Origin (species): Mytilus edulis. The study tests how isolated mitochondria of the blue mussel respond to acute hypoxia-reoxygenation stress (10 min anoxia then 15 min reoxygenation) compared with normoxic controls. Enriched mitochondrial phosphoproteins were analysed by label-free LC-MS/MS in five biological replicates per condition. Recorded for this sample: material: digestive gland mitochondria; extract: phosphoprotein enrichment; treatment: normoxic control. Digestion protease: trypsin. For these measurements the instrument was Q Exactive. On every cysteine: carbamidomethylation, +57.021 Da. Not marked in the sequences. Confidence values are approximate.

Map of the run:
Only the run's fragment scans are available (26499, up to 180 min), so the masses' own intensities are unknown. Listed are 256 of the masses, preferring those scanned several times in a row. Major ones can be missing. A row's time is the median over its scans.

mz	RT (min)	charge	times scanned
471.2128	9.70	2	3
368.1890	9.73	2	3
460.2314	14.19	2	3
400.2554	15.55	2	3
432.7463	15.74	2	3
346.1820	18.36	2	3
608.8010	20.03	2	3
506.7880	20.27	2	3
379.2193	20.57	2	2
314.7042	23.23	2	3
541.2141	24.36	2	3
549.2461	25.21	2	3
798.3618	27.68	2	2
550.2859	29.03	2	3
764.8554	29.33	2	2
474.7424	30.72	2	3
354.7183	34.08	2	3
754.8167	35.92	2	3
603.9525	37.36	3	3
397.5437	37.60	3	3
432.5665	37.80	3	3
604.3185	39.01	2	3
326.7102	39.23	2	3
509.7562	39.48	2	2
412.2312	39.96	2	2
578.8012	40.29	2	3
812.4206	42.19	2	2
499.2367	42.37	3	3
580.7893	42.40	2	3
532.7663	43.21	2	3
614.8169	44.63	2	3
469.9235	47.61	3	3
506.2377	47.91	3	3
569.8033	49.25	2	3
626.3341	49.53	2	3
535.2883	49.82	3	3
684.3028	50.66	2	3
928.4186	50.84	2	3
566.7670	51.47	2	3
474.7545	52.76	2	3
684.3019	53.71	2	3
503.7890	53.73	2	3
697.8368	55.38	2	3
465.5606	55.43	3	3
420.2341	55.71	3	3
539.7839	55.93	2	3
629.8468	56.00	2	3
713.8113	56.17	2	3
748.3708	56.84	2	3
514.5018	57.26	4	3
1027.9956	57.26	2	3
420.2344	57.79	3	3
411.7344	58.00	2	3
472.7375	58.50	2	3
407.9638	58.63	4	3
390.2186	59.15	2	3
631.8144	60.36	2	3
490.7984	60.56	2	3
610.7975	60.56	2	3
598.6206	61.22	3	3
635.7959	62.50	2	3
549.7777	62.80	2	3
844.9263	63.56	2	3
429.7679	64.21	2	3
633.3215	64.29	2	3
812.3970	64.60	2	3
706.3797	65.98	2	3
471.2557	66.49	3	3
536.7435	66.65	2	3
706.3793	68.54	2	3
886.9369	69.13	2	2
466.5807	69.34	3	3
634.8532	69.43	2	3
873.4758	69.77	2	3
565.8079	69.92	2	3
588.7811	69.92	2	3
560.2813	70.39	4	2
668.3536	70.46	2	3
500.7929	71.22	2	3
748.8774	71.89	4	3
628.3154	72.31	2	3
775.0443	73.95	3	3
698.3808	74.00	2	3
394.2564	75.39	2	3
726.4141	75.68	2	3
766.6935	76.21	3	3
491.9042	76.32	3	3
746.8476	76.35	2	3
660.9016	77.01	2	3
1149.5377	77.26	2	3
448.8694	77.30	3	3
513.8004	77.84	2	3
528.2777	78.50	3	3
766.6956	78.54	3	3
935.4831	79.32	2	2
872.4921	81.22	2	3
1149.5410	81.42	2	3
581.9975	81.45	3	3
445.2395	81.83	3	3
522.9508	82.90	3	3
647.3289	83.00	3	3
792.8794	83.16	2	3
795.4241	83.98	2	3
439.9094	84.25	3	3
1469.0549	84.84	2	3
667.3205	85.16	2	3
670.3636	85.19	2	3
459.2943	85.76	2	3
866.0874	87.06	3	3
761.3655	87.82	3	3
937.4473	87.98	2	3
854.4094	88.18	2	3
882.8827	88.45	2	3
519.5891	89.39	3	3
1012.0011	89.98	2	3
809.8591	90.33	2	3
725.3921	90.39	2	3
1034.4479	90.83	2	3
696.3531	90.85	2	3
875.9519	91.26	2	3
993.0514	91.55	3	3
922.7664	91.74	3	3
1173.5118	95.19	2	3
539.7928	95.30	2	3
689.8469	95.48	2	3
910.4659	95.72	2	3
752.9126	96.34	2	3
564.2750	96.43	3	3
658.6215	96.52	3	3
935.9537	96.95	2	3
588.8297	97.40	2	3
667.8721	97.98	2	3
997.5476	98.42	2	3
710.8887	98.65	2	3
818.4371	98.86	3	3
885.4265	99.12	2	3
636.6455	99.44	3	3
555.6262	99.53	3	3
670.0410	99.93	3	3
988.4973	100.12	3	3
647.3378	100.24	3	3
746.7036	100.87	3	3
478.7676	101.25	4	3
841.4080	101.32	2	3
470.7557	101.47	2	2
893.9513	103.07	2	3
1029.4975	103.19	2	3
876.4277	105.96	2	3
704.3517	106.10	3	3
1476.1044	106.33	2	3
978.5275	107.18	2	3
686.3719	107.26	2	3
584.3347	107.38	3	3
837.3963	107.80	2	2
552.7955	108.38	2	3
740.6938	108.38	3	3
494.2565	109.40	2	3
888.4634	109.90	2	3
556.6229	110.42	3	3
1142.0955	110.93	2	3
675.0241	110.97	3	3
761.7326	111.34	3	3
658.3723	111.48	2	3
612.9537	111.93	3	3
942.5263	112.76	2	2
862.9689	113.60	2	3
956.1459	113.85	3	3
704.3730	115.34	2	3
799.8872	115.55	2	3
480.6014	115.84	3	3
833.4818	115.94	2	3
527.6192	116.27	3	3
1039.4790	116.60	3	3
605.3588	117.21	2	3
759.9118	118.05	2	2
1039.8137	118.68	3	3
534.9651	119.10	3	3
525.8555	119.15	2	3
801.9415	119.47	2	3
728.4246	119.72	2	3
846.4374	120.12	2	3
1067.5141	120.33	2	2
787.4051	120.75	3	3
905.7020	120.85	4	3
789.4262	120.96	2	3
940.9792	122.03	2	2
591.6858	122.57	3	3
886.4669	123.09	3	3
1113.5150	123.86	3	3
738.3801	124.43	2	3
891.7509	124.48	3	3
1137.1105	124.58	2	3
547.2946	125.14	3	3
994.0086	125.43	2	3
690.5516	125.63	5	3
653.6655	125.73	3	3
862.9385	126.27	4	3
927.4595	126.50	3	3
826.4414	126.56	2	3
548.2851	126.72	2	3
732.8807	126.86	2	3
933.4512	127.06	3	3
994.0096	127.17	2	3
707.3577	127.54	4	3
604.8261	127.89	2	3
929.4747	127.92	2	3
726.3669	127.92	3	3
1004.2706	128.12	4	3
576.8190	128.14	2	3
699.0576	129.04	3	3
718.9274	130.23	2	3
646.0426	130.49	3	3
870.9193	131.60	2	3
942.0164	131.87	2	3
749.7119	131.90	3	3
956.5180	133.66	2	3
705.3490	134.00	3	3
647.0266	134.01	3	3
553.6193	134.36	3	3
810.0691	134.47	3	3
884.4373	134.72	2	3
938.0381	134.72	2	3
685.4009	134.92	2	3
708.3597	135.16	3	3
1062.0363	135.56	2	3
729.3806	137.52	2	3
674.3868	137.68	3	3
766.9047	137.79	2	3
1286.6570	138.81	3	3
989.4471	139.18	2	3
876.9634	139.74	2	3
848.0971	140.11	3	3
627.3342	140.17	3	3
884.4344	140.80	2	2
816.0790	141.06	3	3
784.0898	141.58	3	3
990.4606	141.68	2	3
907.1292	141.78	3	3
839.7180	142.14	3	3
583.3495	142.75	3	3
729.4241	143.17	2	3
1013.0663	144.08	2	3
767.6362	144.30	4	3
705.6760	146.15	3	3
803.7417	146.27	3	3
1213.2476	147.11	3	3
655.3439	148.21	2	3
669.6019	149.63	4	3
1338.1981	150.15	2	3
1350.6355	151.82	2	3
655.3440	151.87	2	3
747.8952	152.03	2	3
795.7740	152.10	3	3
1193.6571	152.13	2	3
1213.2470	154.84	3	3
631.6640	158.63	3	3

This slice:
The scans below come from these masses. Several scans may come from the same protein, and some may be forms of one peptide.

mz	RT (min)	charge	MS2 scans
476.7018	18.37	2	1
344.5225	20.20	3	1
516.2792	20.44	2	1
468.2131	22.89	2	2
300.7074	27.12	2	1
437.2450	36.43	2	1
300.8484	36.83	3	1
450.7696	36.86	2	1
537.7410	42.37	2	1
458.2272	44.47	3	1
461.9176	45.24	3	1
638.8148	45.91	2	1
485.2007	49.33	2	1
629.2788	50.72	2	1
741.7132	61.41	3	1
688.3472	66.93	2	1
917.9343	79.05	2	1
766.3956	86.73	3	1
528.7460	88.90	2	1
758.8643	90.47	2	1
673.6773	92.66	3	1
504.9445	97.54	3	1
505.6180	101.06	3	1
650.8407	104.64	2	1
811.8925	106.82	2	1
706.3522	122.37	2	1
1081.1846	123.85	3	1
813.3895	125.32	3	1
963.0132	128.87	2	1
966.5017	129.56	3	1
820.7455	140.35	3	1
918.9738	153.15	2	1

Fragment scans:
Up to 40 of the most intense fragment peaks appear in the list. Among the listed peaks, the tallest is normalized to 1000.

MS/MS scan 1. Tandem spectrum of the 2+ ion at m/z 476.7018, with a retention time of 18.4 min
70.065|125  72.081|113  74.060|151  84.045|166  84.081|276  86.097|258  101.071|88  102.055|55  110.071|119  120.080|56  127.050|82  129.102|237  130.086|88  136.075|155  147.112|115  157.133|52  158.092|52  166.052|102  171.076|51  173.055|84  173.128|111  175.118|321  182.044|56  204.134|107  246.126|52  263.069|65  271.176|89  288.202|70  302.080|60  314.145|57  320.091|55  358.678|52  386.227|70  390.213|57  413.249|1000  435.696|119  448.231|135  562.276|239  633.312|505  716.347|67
Peptide: GN(deam)M(ox)ANCIR [98%]
From: ADP/ATP translocase (MEDL_43957, A0A8S3TBB4)
Matched peaks:
imm(L/I): 86.097
y1-NH3+: 158.092
b2+: 173.055
y1+: 175.118
y2-NH3+: 271.176
y2+: 288.202
b3-H2O+: 302.080
b3+: 320.091
y3+: 448.231
y4+: 562.276
y5+: 633.312
y6-CH4SO+: 716.347

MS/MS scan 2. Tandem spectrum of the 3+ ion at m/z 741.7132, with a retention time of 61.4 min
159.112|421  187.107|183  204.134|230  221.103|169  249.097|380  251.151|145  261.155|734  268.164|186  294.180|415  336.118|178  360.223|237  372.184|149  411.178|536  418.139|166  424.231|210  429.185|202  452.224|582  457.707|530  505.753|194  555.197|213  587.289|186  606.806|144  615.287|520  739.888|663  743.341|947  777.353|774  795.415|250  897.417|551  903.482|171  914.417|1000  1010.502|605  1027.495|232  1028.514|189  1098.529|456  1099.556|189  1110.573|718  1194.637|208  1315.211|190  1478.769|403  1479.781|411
Peptide: SVQHYQPGLLALHCQEVGGK via the M+2 peak [99%]
From: inositol-polyphosphate 5-phosphatase (MEDL_15374, A0A8S3QWF1)
Matched peaks:
a2+: 159.112
b2+: 187.107
y2+: 204.134
int(LH): 251.151
y3+: 261.155
int(PGL): 268.164
y4+: 360.223
int(LHC): 411.178
int(CQE): 418.139
a4+: 424.231
int(QHY): 429.185
b4+: 452.224
y8++: 457.707
b9++: 505.753
int(HCQE): 555.197
a5+: 587.289
b5+: 615.287
y14++: 739.888
b6+: 743.341
y7+: 777.353
y15-NH3++: 795.415
b8+: 897.417
y8+: 914.417
b9+: 1010.502
y9+: 1027.495
y10+: 1098.529
b11+: 1194.637
y14+: 1478.769
y14+ 13C: 1479.781

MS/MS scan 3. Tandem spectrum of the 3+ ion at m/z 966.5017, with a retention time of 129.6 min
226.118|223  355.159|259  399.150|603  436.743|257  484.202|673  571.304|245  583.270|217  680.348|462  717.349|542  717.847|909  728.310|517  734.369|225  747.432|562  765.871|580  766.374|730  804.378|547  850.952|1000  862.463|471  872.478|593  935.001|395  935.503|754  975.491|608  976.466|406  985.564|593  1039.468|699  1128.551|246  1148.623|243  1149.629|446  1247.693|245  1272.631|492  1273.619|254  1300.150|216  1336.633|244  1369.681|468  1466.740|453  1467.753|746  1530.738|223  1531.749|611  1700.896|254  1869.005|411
Peptide: LVSDGVIVPQEEVPPPTVPM(ox)DFTWAR via the M+2 peak [55%] or anything else [45%]
From: ATP citrate synthase (MEDL_46335, A0A8S3TIU1), if the peptide is right
Matched peaks:
b6+: 571.304
y5+: 680.348
y12++: 717.349
y12++ 13C: 717.847
y13++: 765.871
y13++ 13C: 766.374
y8+: 1039.468
y11-CH4SO+: 1272.631
y11+: 1336.633
y12-CH4SO+: 1369.681
y13-CH4SO+: 1466.740
y13-CH4SO+ 13C: 1467.753
y13+: 1530.738
y13+ 13C: 1531.749

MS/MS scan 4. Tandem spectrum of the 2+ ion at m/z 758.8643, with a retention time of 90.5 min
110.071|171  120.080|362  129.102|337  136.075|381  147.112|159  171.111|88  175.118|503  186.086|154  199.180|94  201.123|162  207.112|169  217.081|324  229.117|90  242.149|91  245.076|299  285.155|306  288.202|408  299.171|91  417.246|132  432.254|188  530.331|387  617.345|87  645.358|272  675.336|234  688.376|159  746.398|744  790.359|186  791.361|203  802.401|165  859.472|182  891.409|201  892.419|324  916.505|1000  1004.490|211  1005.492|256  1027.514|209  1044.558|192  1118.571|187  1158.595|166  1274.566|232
Peptide: DENNQGLTDLEIR [99%]
From: CYP4B1 (MEDL_45659, A0A8S3TVS7)
Matched peaks:
int(GL): 171.111
y1+: 175.118
int(QG): 186.086
int(DL-CO): 201.123
a2+: 217.081
int(DL): 229.117
b2+: 245.076
y2+: 288.202
int(QGL): 299.171
y3+: 417.246
y4+: 530.331
y5+: 645.358
y6+: 746.398
y7+: 859.472
y8+: 916.505
y9+: 1044.558
y10+: 1158.595

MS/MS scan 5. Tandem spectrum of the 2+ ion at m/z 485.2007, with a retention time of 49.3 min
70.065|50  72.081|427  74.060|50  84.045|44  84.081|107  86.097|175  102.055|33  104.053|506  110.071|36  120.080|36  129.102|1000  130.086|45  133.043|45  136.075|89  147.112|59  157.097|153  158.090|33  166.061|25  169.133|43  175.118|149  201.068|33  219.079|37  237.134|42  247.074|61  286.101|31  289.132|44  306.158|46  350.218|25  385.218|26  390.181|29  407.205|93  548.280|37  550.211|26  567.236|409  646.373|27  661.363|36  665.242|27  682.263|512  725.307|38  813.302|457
Peptide: GVMDCTMR [99%]
From: ADP/ATP translocase (MEDL_43957, A0A8S3TBB4)
Matched peaks:
imm(V): 72.081
imm(T): 74.060
imm(M): 104.053
a2+: 129.102
imm(C(cam)): 133.043
b2+: 157.097
y1-NH3+: 158.090
y1+: 175.118
int(MD-CO): 219.079
int(MD): 247.074
y2-NH3+: 289.132
y2+: 306.158
y3-NH3+: 390.181
y3+: 407.205
y4-NH3+: 550.211
y4+: 567.236
y5-NH3+: 665.242
y5+: 682.263
y6+: 813.302

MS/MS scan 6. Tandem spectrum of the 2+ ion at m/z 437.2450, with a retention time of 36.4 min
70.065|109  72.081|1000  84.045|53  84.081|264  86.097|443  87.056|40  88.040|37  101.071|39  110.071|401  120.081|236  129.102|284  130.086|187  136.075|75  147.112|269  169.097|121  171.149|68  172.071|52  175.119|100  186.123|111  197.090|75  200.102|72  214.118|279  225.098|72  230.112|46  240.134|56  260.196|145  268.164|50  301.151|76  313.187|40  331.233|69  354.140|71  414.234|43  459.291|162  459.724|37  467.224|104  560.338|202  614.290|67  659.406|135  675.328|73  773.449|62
Peptide: HSEIFLK [99%]
From: inositol-polyphosphate 5-phosphatase (MEDL_15374, A0A8S3QWF1)
Matched peaks:
imm(E-H2O): 84.045
imm(K-NH3): 84.081
imm(L/I): 86.097
imm(H): 110.071
imm(F): 120.081
y1-H2O+: 129.102
y1-NH3+: 130.086
y1+: 147.112
b2+: 225.098
y2+: 260.196
b3+: 354.140
b4+: 467.224
b5+: 614.290

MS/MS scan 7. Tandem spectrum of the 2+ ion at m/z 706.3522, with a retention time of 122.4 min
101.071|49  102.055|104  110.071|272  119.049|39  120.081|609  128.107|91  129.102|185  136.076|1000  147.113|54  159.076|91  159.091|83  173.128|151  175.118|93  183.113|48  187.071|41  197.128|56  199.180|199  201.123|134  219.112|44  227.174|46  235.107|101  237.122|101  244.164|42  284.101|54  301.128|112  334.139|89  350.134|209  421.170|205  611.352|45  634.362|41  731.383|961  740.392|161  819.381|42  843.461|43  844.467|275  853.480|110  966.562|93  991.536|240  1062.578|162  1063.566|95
Peptide: DAYAFIPFSAGPR [99%]
From: CYP4B1 (MEDL_45659, A0A8S3TVS7)
Matched peaks:
imm(F): 120.081
imm(Y): 136.076
a2+: 159.076
y1+: 175.118
b2+: 187.071
int(AF): 219.112
int(AY): 235.107
b3+: 350.134
b4+: 421.170
y7+: 731.383
y8+: 844.467
y9+: 991.536
y10+: 1062.578

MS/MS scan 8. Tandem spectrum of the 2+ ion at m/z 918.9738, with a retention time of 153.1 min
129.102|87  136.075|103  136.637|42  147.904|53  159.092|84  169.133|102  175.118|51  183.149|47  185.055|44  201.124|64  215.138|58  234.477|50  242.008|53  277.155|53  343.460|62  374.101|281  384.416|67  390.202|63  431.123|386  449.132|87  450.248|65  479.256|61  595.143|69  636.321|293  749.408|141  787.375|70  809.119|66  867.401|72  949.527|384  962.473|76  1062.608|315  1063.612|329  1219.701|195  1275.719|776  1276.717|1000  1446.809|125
Peptide: EDM(ox)GIGGVLSLLWFQR [99%]
From: ATP citrate synthase (MEDL_46335, A0A8S3TIU1)
Matched peaks:
imm(W): 159.092
y1+: 175.118
int(LS): 201.124
b3-H2O+: 374.101
b4-H2O+: 431.123
b4+: 449.132
y3+: 450.248
y4+: 636.321
y5+: 749.408
y7+: 949.527
y8+: 1062.608
y8+ 13C: 1063.612
y11+: 1275.719
y11+ 13C: 1276.717

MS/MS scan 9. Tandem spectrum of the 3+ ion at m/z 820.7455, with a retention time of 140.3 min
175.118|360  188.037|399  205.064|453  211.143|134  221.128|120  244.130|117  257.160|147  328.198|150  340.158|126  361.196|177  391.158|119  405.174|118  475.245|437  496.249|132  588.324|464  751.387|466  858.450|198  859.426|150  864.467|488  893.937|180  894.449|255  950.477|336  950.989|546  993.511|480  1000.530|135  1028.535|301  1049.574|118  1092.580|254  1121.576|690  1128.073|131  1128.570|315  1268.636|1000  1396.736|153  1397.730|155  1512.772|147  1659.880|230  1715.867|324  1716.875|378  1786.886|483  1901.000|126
Peptide: unidentified

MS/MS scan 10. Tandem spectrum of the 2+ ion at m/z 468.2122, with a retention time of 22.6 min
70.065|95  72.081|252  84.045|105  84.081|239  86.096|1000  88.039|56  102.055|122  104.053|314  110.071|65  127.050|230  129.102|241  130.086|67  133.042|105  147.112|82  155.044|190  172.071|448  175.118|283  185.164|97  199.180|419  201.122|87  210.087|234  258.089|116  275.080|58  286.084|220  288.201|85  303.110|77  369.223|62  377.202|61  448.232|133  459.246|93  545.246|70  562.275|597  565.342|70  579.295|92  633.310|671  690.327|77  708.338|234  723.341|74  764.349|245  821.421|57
Relative to scan 1, this peptide measures about 16.98 Da lighter. Recurring here: scan 1's y1+, y2+, y3+, y4+ and y5+. Moved by the same mass: scan 1's b3+ to 303.110.
Peptide: GNMANCIR [99%]
From: ADP/ATP translocase (MEDL_43957, A0A8S3TBB4)
Matched peaks:
imm(L/I): 86.096
imm(M): 104.053
imm(C(cam)): 133.042
b2-NH3+: 155.044
b2+: 172.071
y1+: 175.118
int(NC): 275.080
b3-NH3+: 286.084
y2+: 288.201
b3+: 303.110
y3+: 448.232
y4-NH3+: 545.246
y4+: 562.275
y5+: 633.310
y6+: 764.349

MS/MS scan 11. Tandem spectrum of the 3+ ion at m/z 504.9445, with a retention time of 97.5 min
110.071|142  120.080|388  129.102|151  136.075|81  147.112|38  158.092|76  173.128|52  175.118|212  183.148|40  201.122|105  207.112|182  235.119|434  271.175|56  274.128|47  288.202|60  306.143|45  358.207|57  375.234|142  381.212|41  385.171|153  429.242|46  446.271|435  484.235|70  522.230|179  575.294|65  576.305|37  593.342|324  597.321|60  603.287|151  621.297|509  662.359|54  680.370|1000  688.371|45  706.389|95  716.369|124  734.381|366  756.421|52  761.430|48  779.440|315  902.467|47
Peptide: HPTADVLVSFASLR [99%]
From: ATP citrate synthase (MEDL_46335, A0A8S3TIU1)
Matched peaks:
imm(H): 110.071
imm(F): 120.080
y1-NH3+: 158.092
int(SL-CO): 173.128
y1+: 175.118
int(SL): 201.122
b2+: 235.119
y2-NH3+: 271.175
y2+: 288.202
int(SFA): 306.143
y3-NH3+: 358.207
y3+: 375.234
int(PTAD): 385.171
y4-NH3+: 429.242
y4+: 446.271
int(PTADV): 484.235
b5+: 522.230
y5+: 593.342
int(PTADVL): 597.321
b6-H2O+: 603.287
b6+: 621.297
y6-H2O+: 662.359
y6+: 680.370
a7+: 706.389
b7-H2O+: 716.369
b7+: 734.381
y7-H2O+: 761.430
y7+: 779.440
b9-H2O+: 902.467

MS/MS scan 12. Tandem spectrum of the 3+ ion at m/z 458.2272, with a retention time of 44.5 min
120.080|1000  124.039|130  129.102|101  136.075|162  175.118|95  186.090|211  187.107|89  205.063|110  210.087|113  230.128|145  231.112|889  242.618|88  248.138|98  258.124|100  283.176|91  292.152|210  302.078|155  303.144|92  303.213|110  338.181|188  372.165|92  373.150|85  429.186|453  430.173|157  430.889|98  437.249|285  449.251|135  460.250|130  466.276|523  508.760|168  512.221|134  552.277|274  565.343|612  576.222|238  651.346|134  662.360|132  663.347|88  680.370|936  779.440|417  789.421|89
Peptide: QFNGM(ox)VDVYRK [99%]
From: ADP/ATP translocase (MEDL_43957, A0A8S3TBB4)
Matched peaks:
imm(F): 120.080
y1-H2O+: 129.102
imm(Y): 136.075
int(GM(ox)): 205.063
a2+: 248.138
b2-H2O+: 258.124
y4++: 283.176
y2+: 303.213
b3-H2O+: 372.165
b3-NH3+: 373.150
b4-H2O+: 429.186
b4-NH3+: 430.173
y3-NH3+: 449.251
y3+: 466.276
y4+: 565.343
b5-H2O+: 576.222
y5-H2O+: 662.360
y5-NH3+: 663.347
y5+: 680.370
y6+: 779.440

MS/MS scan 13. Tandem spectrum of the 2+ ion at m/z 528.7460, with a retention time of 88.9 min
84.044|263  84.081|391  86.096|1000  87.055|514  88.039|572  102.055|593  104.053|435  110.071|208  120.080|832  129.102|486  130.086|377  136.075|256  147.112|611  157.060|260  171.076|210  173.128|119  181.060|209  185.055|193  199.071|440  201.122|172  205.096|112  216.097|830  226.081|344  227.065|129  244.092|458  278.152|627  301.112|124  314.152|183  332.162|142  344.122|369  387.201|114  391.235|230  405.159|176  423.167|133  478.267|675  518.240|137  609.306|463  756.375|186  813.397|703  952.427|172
Peptide: NEGFMSLMK [99%]
From: ADP/ATP translocase (MEDL_43957, A0A8S3TBB4)
Matched peaks:
imm(E-H2O): 84.044
imm(K-NH3): 84.081
imm(L/I): 86.096
a1+: 87.055
imm(E): 102.055
imm(M): 104.053
imm(F): 120.080
y1-H2O+: 129.102
y1-NH3+: 130.086
y1+: 147.112
int(SL-CO): 173.128
int(SL): 201.122
int(GF): 205.096
a2+: 216.097
b2-H2O+: 226.081
b2-NH3+: 227.065
b2+: 244.092
y2+: 278.152
b3+: 301.112
int(MSL-H2O): 314.152
int(MSL): 332.162
y3+: 391.235
int(GFMS): 423.167
y4+: 478.267
y5+: 609.306
y6+: 756.375
y7+: 813.397

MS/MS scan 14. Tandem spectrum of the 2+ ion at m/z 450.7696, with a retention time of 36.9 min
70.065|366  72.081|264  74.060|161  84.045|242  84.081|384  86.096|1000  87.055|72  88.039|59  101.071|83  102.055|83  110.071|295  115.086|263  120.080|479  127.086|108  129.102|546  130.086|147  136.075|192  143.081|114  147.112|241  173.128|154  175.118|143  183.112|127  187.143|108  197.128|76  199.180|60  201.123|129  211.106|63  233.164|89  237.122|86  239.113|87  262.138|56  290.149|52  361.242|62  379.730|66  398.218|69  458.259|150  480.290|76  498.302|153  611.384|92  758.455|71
Peptide: AAFIHTLK [99%]
From: inositol-polyphosphate 5-phosphatase (MEDL_15374, A0A8S3QWF1)
Matched peaks:
imm(T): 74.060
imm(K-NH3): 84.081
imm(L/I): 86.096
imm(H): 110.071
a2+: 115.086
imm(F): 120.080
y1-H2O+: 129.102
y1-NH3+: 130.086
b2+: 143.081
y1+: 147.112
int(HT): 239.113
b3+: 290.149
y3+: 361.242
y6++: 379.730
int(FIH): 398.218
y4-H2O+: 480.290
y4+: 498.302
y5+: 611.384
y6+: 758.455

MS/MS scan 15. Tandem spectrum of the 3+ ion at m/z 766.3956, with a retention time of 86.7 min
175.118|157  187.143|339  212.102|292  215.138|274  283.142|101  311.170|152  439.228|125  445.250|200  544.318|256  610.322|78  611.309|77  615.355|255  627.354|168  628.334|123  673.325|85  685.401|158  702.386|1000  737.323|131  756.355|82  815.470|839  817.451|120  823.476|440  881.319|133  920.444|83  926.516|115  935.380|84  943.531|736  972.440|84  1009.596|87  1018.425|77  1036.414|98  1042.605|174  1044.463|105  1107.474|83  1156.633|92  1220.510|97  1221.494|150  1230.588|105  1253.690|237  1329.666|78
Peptide: TIVENAASEEPNVQLSAVQAAR [99%]
From: Importin subunit alpha (MEDL_68269, A0A8S3VH45)
Matched peaks:
y1+: 175.118
a2+: 187.143
int(PN): 212.102
b2+: 215.138
int(PNV): 311.170
int(PNVQ): 439.228
y4+: 445.250
y5+: 544.318
b6-H2O+: 610.322
y6+: 615.355
y12++: 627.354
y7+: 702.386
y8+: 815.470
y9+: 943.531
y10+: 1042.605
y11+: 1156.633
y12+: 1253.690

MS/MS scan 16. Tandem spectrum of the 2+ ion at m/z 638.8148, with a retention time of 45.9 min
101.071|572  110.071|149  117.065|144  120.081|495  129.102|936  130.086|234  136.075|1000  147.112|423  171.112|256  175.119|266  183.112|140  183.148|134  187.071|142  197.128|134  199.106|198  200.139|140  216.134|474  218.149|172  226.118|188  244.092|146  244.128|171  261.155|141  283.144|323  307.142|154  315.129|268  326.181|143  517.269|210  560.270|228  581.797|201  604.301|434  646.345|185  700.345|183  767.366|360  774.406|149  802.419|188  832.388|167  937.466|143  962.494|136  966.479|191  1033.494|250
Peptide: ADQLQQNFANK [85%] or anything else [15%]
From: Uncharacterized protein (MEDL_66016, A0A8S3VAE8)
Matched peaks:
imm(Q): 101.071
imm(F): 120.081
y1-H2O+: 129.102
y1-NH3+: 130.086
y1+: 147.112
b2+: 187.071
y2-NH3+: 244.128
y2+: 261.155
b3+: 315.129
y7-NH3+: 832.388
y8+: 962.494

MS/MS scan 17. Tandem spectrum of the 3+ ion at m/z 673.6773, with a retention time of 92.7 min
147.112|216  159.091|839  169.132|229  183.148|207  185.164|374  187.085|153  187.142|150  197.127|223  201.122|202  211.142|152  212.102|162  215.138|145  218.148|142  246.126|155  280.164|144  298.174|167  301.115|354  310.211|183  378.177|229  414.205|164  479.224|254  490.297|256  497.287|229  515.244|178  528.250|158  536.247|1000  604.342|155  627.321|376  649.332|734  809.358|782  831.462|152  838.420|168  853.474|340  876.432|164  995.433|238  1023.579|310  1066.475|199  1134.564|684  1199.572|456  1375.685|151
Peptide: DGQITKPIVAWCIGTCAK via the M+1 peak [99%]
From: ATP citrate synthase (MEDL_46335, A0A8S3TIU1)
Matched peaks:
y1+: 147.112
imm(W): 159.091
int(PI-CO): 183.148
int(IT-CO): 187.142
int(IT-H2O): 197.127
y2-NH3+: 201.122
int(PI): 211.142
int(IT): 215.138
y2+: 218.148
b3+: 301.115
int(PIV): 310.211
y3+: 378.177
b4+: 414.205
y4+: 479.224
b5+: 515.244
y5+: 536.247
y6+: 649.332
y7+: 809.358
b8+: 853.474
y8+: 995.433
b10+: 1023.579
y9+: 1066.475
y12+: 1375.685

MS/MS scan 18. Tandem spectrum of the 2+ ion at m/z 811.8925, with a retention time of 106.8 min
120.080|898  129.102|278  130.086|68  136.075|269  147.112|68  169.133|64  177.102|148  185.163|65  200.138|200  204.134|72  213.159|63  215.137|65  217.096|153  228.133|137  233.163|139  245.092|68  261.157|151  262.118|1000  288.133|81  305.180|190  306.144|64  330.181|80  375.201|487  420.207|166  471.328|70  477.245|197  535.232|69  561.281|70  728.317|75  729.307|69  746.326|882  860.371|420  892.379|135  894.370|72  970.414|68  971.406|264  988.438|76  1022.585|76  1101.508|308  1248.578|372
Peptide: FNLFLQNPNDN(deam)GTK [99%]
From: CLIC2 (MEDL_67841, A0A8S3VMX2)
Matched peaks:
imm(F): 120.080
y1-H2O+: 129.102
y1-NH3+: 130.086
y1+: 147.112
int(NL-CO): 200.138
int(NL): 228.133
int(LF-CO): 233.163
b2-NH3+: 245.092
int(LF): 261.157
b2+: 262.118
y3+: 305.180
b3+: 375.201
y4+: 420.207
y5+: 535.232
y7-H2O+: 728.317
y7-NH3+: 729.307
y7+: 746.326
y8+: 860.371
y9-H2O+: 970.414
y9-NH3+: 971.406
y10+: 1101.508
y11+: 1248.578

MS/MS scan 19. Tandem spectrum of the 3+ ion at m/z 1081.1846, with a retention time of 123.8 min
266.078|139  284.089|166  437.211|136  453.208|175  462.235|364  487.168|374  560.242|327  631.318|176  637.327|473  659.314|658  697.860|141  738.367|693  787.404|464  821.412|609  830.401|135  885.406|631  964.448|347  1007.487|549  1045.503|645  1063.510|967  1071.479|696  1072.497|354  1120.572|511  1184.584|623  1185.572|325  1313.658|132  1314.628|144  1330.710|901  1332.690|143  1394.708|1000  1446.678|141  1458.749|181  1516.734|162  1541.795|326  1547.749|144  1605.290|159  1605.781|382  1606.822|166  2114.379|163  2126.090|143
Peptide: unknown

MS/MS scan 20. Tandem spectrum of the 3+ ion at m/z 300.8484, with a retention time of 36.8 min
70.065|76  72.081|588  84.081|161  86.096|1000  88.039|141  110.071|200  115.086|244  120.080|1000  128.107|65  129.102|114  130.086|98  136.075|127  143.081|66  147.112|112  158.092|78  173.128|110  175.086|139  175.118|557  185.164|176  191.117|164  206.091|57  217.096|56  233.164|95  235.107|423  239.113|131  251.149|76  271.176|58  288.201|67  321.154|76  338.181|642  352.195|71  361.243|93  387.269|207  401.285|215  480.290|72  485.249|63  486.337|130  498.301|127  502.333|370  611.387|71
Same neutral mass as scan 14, in a different charge state and at about the same time. Shared peaks include scan 14's b2+, y1+, y3+, y4+ and y5+.
Peptide: AAFIHTLK [99%]
From: inositol-polyphosphate 5-phosphatase (MEDL_15374, A0A8S3QWF1)
Matched peaks:
imm(K-NH3): 84.081
imm(L/I): 86.096
imm(H): 110.071
a2+: 115.086
imm(F): 120.080
y1-H2O+: 129.102
y1-NH3+: 130.086
b2+: 143.081
y1+: 147.112
int(IHT): 352.195
y3+: 361.243
y4-H2O+: 480.290
y4+: 498.301
y5+: 611.387

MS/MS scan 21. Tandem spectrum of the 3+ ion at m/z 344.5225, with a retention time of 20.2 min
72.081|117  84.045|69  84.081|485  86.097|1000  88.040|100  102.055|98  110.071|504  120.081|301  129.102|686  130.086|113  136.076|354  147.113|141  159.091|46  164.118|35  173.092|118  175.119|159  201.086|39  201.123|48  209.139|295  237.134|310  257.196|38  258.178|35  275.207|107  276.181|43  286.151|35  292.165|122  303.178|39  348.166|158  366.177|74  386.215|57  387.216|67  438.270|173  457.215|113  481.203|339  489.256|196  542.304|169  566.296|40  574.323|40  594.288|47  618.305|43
Peptide: HVEDLYKK [99%]
From: CLIC2 (MEDL_67841, A0A8S3VMX2)
Matched peaks:
imm(V): 72.081
imm(E-H2O): 84.045
imm(K-NH3): 84.081
imm(L/I): 86.097
imm(D): 88.040
imm(E): 102.055
imm(H): 110.071
y1-H2O+: 129.102
y1-NH3+: 130.086
imm(Y): 136.076
y1+: 147.113
a2+: 209.139
b2+: 237.134
y2-H2O+: 257.196
y2-NH3+: 258.178
y2+: 275.207
y4++: 276.181
int(YK): 292.165
b3-H2O+: 348.166
b3+: 366.177
y3+: 438.270
b4+: 481.203
a5+: 566.296
b5+: 594.288

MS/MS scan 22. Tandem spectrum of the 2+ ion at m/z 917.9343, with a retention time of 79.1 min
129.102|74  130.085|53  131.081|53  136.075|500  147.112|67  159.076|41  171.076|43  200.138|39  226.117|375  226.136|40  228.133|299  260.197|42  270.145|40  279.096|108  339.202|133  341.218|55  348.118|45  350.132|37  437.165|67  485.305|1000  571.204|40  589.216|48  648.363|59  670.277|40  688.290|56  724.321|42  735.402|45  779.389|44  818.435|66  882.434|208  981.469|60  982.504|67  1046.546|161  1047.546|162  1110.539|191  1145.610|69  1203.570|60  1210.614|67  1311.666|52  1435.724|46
Peptide: SAYDSTVEVM(ox)SYPQIK via the M+1 peak [99%]
From: ATP citrate synthase (MEDL_46335, A0A8S3TIU1)
Matched peaks:
y1-H2O+: 129.102
y1-NH3+: 130.085
a2+: 131.081
imm(Y): 136.075
y1+: 147.112
b2+: 159.076
int(PQ): 226.117
y2+: 260.197
int(YD): 279.096
int(PQI): 339.202
int(AYD): 350.132
b4+: 437.165
y4+: 485.305
y5+: 648.363
b7+: 724.321
y6+: 735.402
y7-CH4SO+: 818.435
y7+: 882.434
y9-CH4SO+: 1046.546
y9-CH4SO+ 13C: 1047.546
y9+: 1110.539
y10-CH4SO+: 1145.610

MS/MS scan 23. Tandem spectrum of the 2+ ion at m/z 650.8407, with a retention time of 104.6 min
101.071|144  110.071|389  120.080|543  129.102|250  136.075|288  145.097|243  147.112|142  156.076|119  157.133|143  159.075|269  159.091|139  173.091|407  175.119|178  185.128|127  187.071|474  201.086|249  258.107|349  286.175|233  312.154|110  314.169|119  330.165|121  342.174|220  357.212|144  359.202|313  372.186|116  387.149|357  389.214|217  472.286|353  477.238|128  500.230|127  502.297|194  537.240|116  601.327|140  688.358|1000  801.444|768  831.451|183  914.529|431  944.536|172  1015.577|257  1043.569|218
Peptide: DAAELISELPSR [99%]
From: Uncharacterized protein (MEDL_11581, A0A8S3QNY8)
Matched peaks:
a2+: 159.075
y1+: 175.119
b2+: 187.071
int(AE): 201.086
b3+: 258.107
int(ISE-H2O): 312.154
int(AEL): 314.169
int(ISE): 330.165
y3-NH3+: 342.174
y3+: 359.202
b4+: 387.149
y4+: 472.286
b5+: 500.230
y5+: 601.327
y6+: 688.358
y7+: 801.444
y8+: 914.529
y9+: 1043.569
Another precursor seems to contribute: TAIAIDTIINQK (2+, m/z 650.88): y1+ 147.112, b2+ 173.091, b3+ 286.175, b4+ 357.212, y3+ 389.214, y4+ 502.297, y7+ 831.451, y8+ 944.536, y9+ 1015.577

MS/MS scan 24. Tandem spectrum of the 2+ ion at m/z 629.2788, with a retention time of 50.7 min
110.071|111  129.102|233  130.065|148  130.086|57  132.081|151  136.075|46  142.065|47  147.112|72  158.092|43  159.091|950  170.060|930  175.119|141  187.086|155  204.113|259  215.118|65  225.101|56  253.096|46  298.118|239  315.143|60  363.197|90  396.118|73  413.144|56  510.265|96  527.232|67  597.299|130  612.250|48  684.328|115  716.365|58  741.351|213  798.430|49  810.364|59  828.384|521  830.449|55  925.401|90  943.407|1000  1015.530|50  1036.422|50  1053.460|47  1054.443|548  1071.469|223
Peptide: WQDSGSSFSTR [99%]
From: C2H2-type domain-containing protein (MEDL_7417, A0A8S3QA88)
Matched peaks:
y1-NH3+: 158.092
imm(W): 159.091
y1+: 175.119
b2-NH3+: 298.118
b2+: 315.143
y3+: 363.197
b3-NH3+: 413.144
y4+: 510.265
y10-H2O++: 527.232
y5+: 597.299
y6+: 684.328
y7+: 741.351
y8-H2O+: 810.364
y8+: 828.384
y9-H2O+: 925.401
y9+: 943.407
y10-H2O+: 1053.460
y10-NH3+: 1054.443
y10+: 1071.469

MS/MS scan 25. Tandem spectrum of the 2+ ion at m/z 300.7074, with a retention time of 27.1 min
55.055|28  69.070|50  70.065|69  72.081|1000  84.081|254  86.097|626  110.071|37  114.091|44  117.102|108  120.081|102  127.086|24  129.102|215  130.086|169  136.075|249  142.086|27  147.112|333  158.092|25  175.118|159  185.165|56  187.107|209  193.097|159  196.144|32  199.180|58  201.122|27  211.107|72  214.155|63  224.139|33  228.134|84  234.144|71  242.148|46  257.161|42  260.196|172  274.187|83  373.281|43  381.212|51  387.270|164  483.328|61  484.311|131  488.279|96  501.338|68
Peptide: unknown

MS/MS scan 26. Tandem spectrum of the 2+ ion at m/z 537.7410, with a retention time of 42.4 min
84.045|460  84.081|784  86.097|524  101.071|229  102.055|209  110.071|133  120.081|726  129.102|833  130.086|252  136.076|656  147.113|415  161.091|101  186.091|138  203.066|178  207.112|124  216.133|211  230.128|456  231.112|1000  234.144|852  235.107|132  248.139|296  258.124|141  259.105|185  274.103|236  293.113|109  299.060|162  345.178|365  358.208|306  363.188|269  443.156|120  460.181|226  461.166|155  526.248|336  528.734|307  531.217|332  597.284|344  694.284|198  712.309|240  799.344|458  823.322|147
Peptide: QFSDAYESK [99%]
From: ATP citrate synthase (MEDL_46335, A0A8S3TIU1)
Matched peaks:
imm(E-H2O): 84.045
imm(K-NH3): 84.081
a1+: 101.071
imm(E): 102.055
imm(F): 120.081
y1-H2O+: 129.102
y1-NH3+: 130.086
imm(Y): 136.076
y1+: 147.113
int(SD): 203.066
int(FS-CO): 207.112
y2-H2O+: 216.133
y2+: 234.144
int(FS): 235.107
a2+: 248.139
b2-H2O+: 258.124
b2-NH3+: 259.105
int(SDA): 274.103
int(YE): 293.113
y3-H2O+: 345.178
y3+: 363.188
b4-H2O+: 460.181
b4-NH3+: 461.166
y4+: 526.248
precursor-H2O++: 528.734
b5-H2O+: 531.217
y5+: 597.284
b6-H2O+: 694.284
y6+: 712.309
y7+: 799.344
b7-H2O+: 823.322

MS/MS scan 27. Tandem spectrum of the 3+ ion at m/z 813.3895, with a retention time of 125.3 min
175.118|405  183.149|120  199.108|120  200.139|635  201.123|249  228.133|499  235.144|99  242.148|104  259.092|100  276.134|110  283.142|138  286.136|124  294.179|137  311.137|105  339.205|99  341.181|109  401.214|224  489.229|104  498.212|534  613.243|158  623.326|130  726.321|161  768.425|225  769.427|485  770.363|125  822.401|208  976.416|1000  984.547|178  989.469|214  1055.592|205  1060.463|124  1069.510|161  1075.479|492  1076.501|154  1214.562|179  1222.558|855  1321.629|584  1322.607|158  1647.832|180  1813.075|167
Peptide: NIASGGAAGAM(ox)SLVFVYSLDYCR [90%]
From: ADP/ATP translocase (MEDL_43957, A0A8S3TBB4)
Matched peaks:
y1+: 175.118
a2+: 200.139
int(SL): 201.123
b2+: 228.133
y3+: 498.212
y4+: 613.243
y5+: 726.321
y7+: 976.416
y18-H2O++: 989.469
y8+: 1075.479
y9+: 1222.558
y10+: 1321.629

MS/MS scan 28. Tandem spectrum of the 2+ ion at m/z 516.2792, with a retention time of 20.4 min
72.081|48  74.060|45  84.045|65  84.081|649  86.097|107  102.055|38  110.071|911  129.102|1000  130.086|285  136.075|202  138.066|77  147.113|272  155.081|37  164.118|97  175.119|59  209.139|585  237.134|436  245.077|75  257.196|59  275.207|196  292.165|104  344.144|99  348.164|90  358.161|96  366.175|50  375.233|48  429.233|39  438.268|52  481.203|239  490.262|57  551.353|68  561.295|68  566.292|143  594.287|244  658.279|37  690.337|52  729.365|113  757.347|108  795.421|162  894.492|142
The same neutral mass as scan 21, at another charge and at about the same time. The peaks in common include scan 21's b2+, b3+, b4+, b5+, y1+, y2+ and y3+.
Peptide: HVEDLYKK [99%]
From: CLIC2 (MEDL_67841, A0A8S3VMX2)
Matched peaks:
imm(V): 72.081
imm(E-H2O): 84.045
imm(K-NH3): 84.081
imm(L/I): 86.097
imm(E): 102.055
imm(H): 110.071
y1-H2O+: 129.102
y1-NH3+: 130.086
imm(Y): 136.075
y1+: 147.113
a2+: 209.139
b2+: 237.134
int(ED): 245.077
y2-H2O+: 257.196
y2+: 275.207
int(YK): 292.165
int(VED): 344.144
b3-H2O+: 348.164
int(EDL): 358.161
b3+: 366.175
y3+: 438.268
b4+: 481.203
y4+: 551.353
a5+: 566.292
b5+: 594.287
b6+: 757.347
y6+: 795.421
y7+: 894.492

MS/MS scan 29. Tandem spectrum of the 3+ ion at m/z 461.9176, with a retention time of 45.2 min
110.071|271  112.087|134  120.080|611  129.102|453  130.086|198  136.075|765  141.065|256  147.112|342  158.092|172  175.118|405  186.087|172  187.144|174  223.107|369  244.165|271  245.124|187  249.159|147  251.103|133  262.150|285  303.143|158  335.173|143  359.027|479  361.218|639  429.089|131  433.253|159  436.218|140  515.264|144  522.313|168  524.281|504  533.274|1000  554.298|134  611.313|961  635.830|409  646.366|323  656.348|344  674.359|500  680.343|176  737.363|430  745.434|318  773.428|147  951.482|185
Peptide: LYRPGSVSYVSR [99%]
From: ATP citrate synthase (MEDL_46335, A0A8S3TIU1)
Matched peaks:
imm(R-NH3): 112.087
imm(Y): 136.075
y1-NH3+: 158.092
y1+: 175.118
int(SY-CO): 223.107
y2-NH3+: 245.124
a2+: 249.159
int(SY): 251.103
y2+: 262.150
y3+: 361.218
b3+: 433.253
y4+: 524.281
y10++: 554.298
y5+: 611.313
y11++: 635.830
a6+: 646.366
b6-H2O+: 656.348
b6+: 674.359
a7+: 745.434
b7+: 773.428
y9+: 951.482

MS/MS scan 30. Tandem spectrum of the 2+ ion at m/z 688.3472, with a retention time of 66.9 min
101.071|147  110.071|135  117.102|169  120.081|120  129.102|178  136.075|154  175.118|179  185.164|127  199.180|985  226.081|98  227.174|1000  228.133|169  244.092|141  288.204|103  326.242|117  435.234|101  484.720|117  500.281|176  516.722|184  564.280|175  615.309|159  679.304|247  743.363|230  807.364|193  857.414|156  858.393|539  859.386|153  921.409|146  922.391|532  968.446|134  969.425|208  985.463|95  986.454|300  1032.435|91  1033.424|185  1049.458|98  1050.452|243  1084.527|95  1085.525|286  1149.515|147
Peptide: LLVQN(deam)QDEM(ox)LR [90%] or LLVQ(deam)NQDEM(ox)LR [5%]
Same sequence; the site is what is uncertain.
From: ADP/ATP translocase (MEDL_43957, A0A8S3TBB4)
Matched peaks, assuming the first:
imm(Q): 101.071
y1+: 175.118
a2+: 199.180
b2+: 227.174
int(VQ): 228.133
int(QN(deam)): 244.092
y2+: 288.204
b3+: 326.242
y3+: 435.234
y4-CH4SO+: 500.281
y8-H2O++: 516.722
y4+: 564.280
y5-CH4SO+: 615.309
y5+: 679.304
y6-CH4SO+: 743.363
y6+: 807.364
y7-CH4SO+: 858.393
y7+: 922.391
y8-CH4SO+: 986.454
y8-H2O+: 1032.435
y8-NH3+: 1033.424
y8+: 1050.452
y9-CH4SO+: 1085.525
y9+: 1149.515

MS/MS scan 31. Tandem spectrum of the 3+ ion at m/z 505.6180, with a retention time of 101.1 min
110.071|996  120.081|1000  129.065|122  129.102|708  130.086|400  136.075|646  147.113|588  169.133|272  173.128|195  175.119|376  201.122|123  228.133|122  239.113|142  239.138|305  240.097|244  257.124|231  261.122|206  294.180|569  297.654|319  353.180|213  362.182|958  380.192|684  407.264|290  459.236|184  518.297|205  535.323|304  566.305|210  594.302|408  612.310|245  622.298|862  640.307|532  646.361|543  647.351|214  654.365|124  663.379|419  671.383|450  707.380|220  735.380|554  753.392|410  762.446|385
Peptide: ELHPYIVQQLFK [99%]
From: AP-1 complex subunit gamma (MEDL_22521, A0A8S3RJH4)
Matched peaks:
imm(H): 110.071
imm(F): 120.081
y1-H2O+: 129.102
y1-NH3+: 130.086
imm(Y): 136.075
y1+: 147.113
int(VQ): 228.133
int(QQ): 257.124
int(PY): 261.122
y2+: 294.180
b3-H2O+: 362.182
b3+: 380.192
y3+: 407.264
b4-H2O+: 459.236
y4-NH3+: 518.297
y4+: 535.323
a5+: 612.310
b5-H2O+: 622.298
b5+: 640.307
y5-NH3+: 646.361
y5+: 663.379
b6-H2O+: 735.380
b6+: 753.392
y6+: 762.446

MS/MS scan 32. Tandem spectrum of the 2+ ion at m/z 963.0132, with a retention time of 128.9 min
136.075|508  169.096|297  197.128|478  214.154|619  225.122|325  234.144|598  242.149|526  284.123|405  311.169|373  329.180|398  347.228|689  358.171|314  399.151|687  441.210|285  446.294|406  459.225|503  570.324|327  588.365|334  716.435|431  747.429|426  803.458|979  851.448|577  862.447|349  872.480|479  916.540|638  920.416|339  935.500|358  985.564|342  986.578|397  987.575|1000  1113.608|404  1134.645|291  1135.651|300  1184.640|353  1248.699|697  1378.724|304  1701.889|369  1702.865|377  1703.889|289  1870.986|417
Peptide: QLSFAENFALSGAAAVISK via the M+1 peak [98%]
From: ADP/ATP translocase (MEDL_43957, A0A8S3TBB4)
Matched peaks:
a2+: 214.154
b2-NH3+: 225.122
y2+: 234.144
b2+: 242.149
b3-H2O+: 311.169
b3+: 329.180
y3+: 347.228
y4+: 446.294
b4-NH3+: 459.225
y6+: 588.365
y8+: 716.435
y9+: 803.458
y10+: 916.540
b8-NH3+: 920.416
y11+: 987.575
y12+: 1134.645
y12+ 13C: 1135.651
y13+: 1248.699

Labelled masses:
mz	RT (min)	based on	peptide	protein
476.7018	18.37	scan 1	GN(deam)M(ox)ANCIR	ADP/ATP translocase (A0A8S3TBB4)
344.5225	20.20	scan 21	HVEDLYKK	CLIC2 (A0A8S3VMX2)
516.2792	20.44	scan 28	HVEDLYKK	CLIC2 (A0A8S3VMX2)
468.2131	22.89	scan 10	GNMANCIR	ADP/ATP translocase (A0A8S3TBB4)
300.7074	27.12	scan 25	unknown	-
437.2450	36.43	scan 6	HSEIFLK	inositol-polyphosphate 5-phosphatase (A0A8S3QWF1)
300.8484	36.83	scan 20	AAFIHTLK	inositol-polyphosphate 5-phosphatase (A0A8S3QWF1)
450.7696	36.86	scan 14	AAFIHTLK	inositol-polyphosphate 5-phosphatase (A0A8S3QWF1)
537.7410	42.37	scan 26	QFSDAYESK	ATP citrate synthase (A0A8S3TIU1)
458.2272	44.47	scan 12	QFNGM(ox)VDVYRK	ADP/ATP translocase (A0A8S3TBB4)
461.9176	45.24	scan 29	LYRPGSVSYVSR	ATP citrate synthase (A0A8S3TIU1)
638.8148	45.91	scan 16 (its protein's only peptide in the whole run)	ADQLQQNFANK	Uncharacterized protein (A0A8S3VAE8) (rests on one peptide)
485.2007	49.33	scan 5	GVMDCTMR	ADP/ATP translocase (A0A8S3TBB4)
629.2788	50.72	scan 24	WQDSGSSFSTR	C2H2-type domain-containing protein (A0A8S3QA88)
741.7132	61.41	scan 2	SVQHYQPGLLALHCQEVGGK via the M+2 peak	inositol-polyphosphate 5-phosphatase (A0A8S3QWF1)
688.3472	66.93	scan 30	LLVQN(deam)QDEM(ox)LR (site uncertain)	ADP/ATP translocase (A0A8S3TBB4)
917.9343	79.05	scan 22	SAYDSTVEVM(ox)SYPQIK via the M+1 peak	ATP citrate synthase (A0A8S3TIU1)
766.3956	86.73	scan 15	TIVENAASEEPNVQLSAVQAAR	Importin subunit alpha (A0A8S3VH45)
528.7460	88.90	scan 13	NEGFMSLMK	ADP/ATP translocase (A0A8S3TBB4)
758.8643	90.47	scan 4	DENNQGLTDLEIR	CYP4B1 (A0A8S3TVS7)
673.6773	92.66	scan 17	DGQITKPIVAWCIGTCAK via the M+1 peak	ATP citrate synthase (A0A8S3TIU1)
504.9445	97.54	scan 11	HPTADVLVSFASLR	ATP citrate synthase (A0A8S3TIU1)
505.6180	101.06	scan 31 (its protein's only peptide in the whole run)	ELHPYIVQQLFK	AP-1 complex subunit gamma (A0A8S3RJH4) (rests on one peptide)
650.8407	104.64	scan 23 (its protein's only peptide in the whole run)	DAAELISELPSR	Uncharacterized protein (A0A8S3QNY8) (rests on one peptide)
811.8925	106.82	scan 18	FNLFLQNPNDN(deam)GTK	CLIC2 (A0A8S3VMX2)
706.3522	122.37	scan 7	DAYAFIPFSAGPR	CYP4B1 (A0A8S3TVS7)
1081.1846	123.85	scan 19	unknown	-
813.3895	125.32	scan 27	NIASGGAAGAM(ox)SLVFVYSLDYCR	ADP/ATP translocase (A0A8S3TBB4)
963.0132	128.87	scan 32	QLSFAENFALSGAAAVISK via the M+1 peak	ADP/ATP translocase (A0A8S3TBB4)
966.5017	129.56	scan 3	LVSDGVIVPQEEVPPPTVPM(ox)DFTWAR via the M+2 peak (uncertain)	ATP citrate synthase (A0A8S3TIU1), if the peptide is right
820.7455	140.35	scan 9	unknown	-
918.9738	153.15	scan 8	EDM(ox)GIGGVLSLLWFQR	ATP citrate synthase (A0A8S3TIU1)

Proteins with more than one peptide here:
- Scans 1, 5, 10, 12, 13, 27, 30 and 32: 7 peptides of ADP/ATP translocase (MEDL_43957, A0A8S3TBB4). These scans cover residues 28-46, 57-67, 77-84, 97-104, 138-160, 177-187 and 284-292 of its 327 residues.
- Scans 2, 6, 14 and 20: 3 peptides of inositol-polyphosphate 5-phosphatase (MEDL_15374, A0A8S3QWF1). These scans cover residues 36-55, 257-264 and 339-345 of its 683 residues.
- Scans 4 and 7: 2 peptides of CYP4B1 (MEDL_45659, A0A8S3TVS7). These scans cover residues 329-341 and 475-487 of its 541 residues.
- Scans 8, 11, 17, 22, 26 and 29: 6 peptides of ATP citrate synthase (MEDL_46335, A0A8S3TIU1). These scans cover residues 639-668, 727-738, 809-826, 941-956 and 1021-1029 of its 1161 residues. Scan 3 may belong here too.
- Scans 18, 21 and 28: 2 peptides of CLIC2 (MEDL_67841, A0A8S3VMX2). These scans cover residues 133-154 of its 278 residues.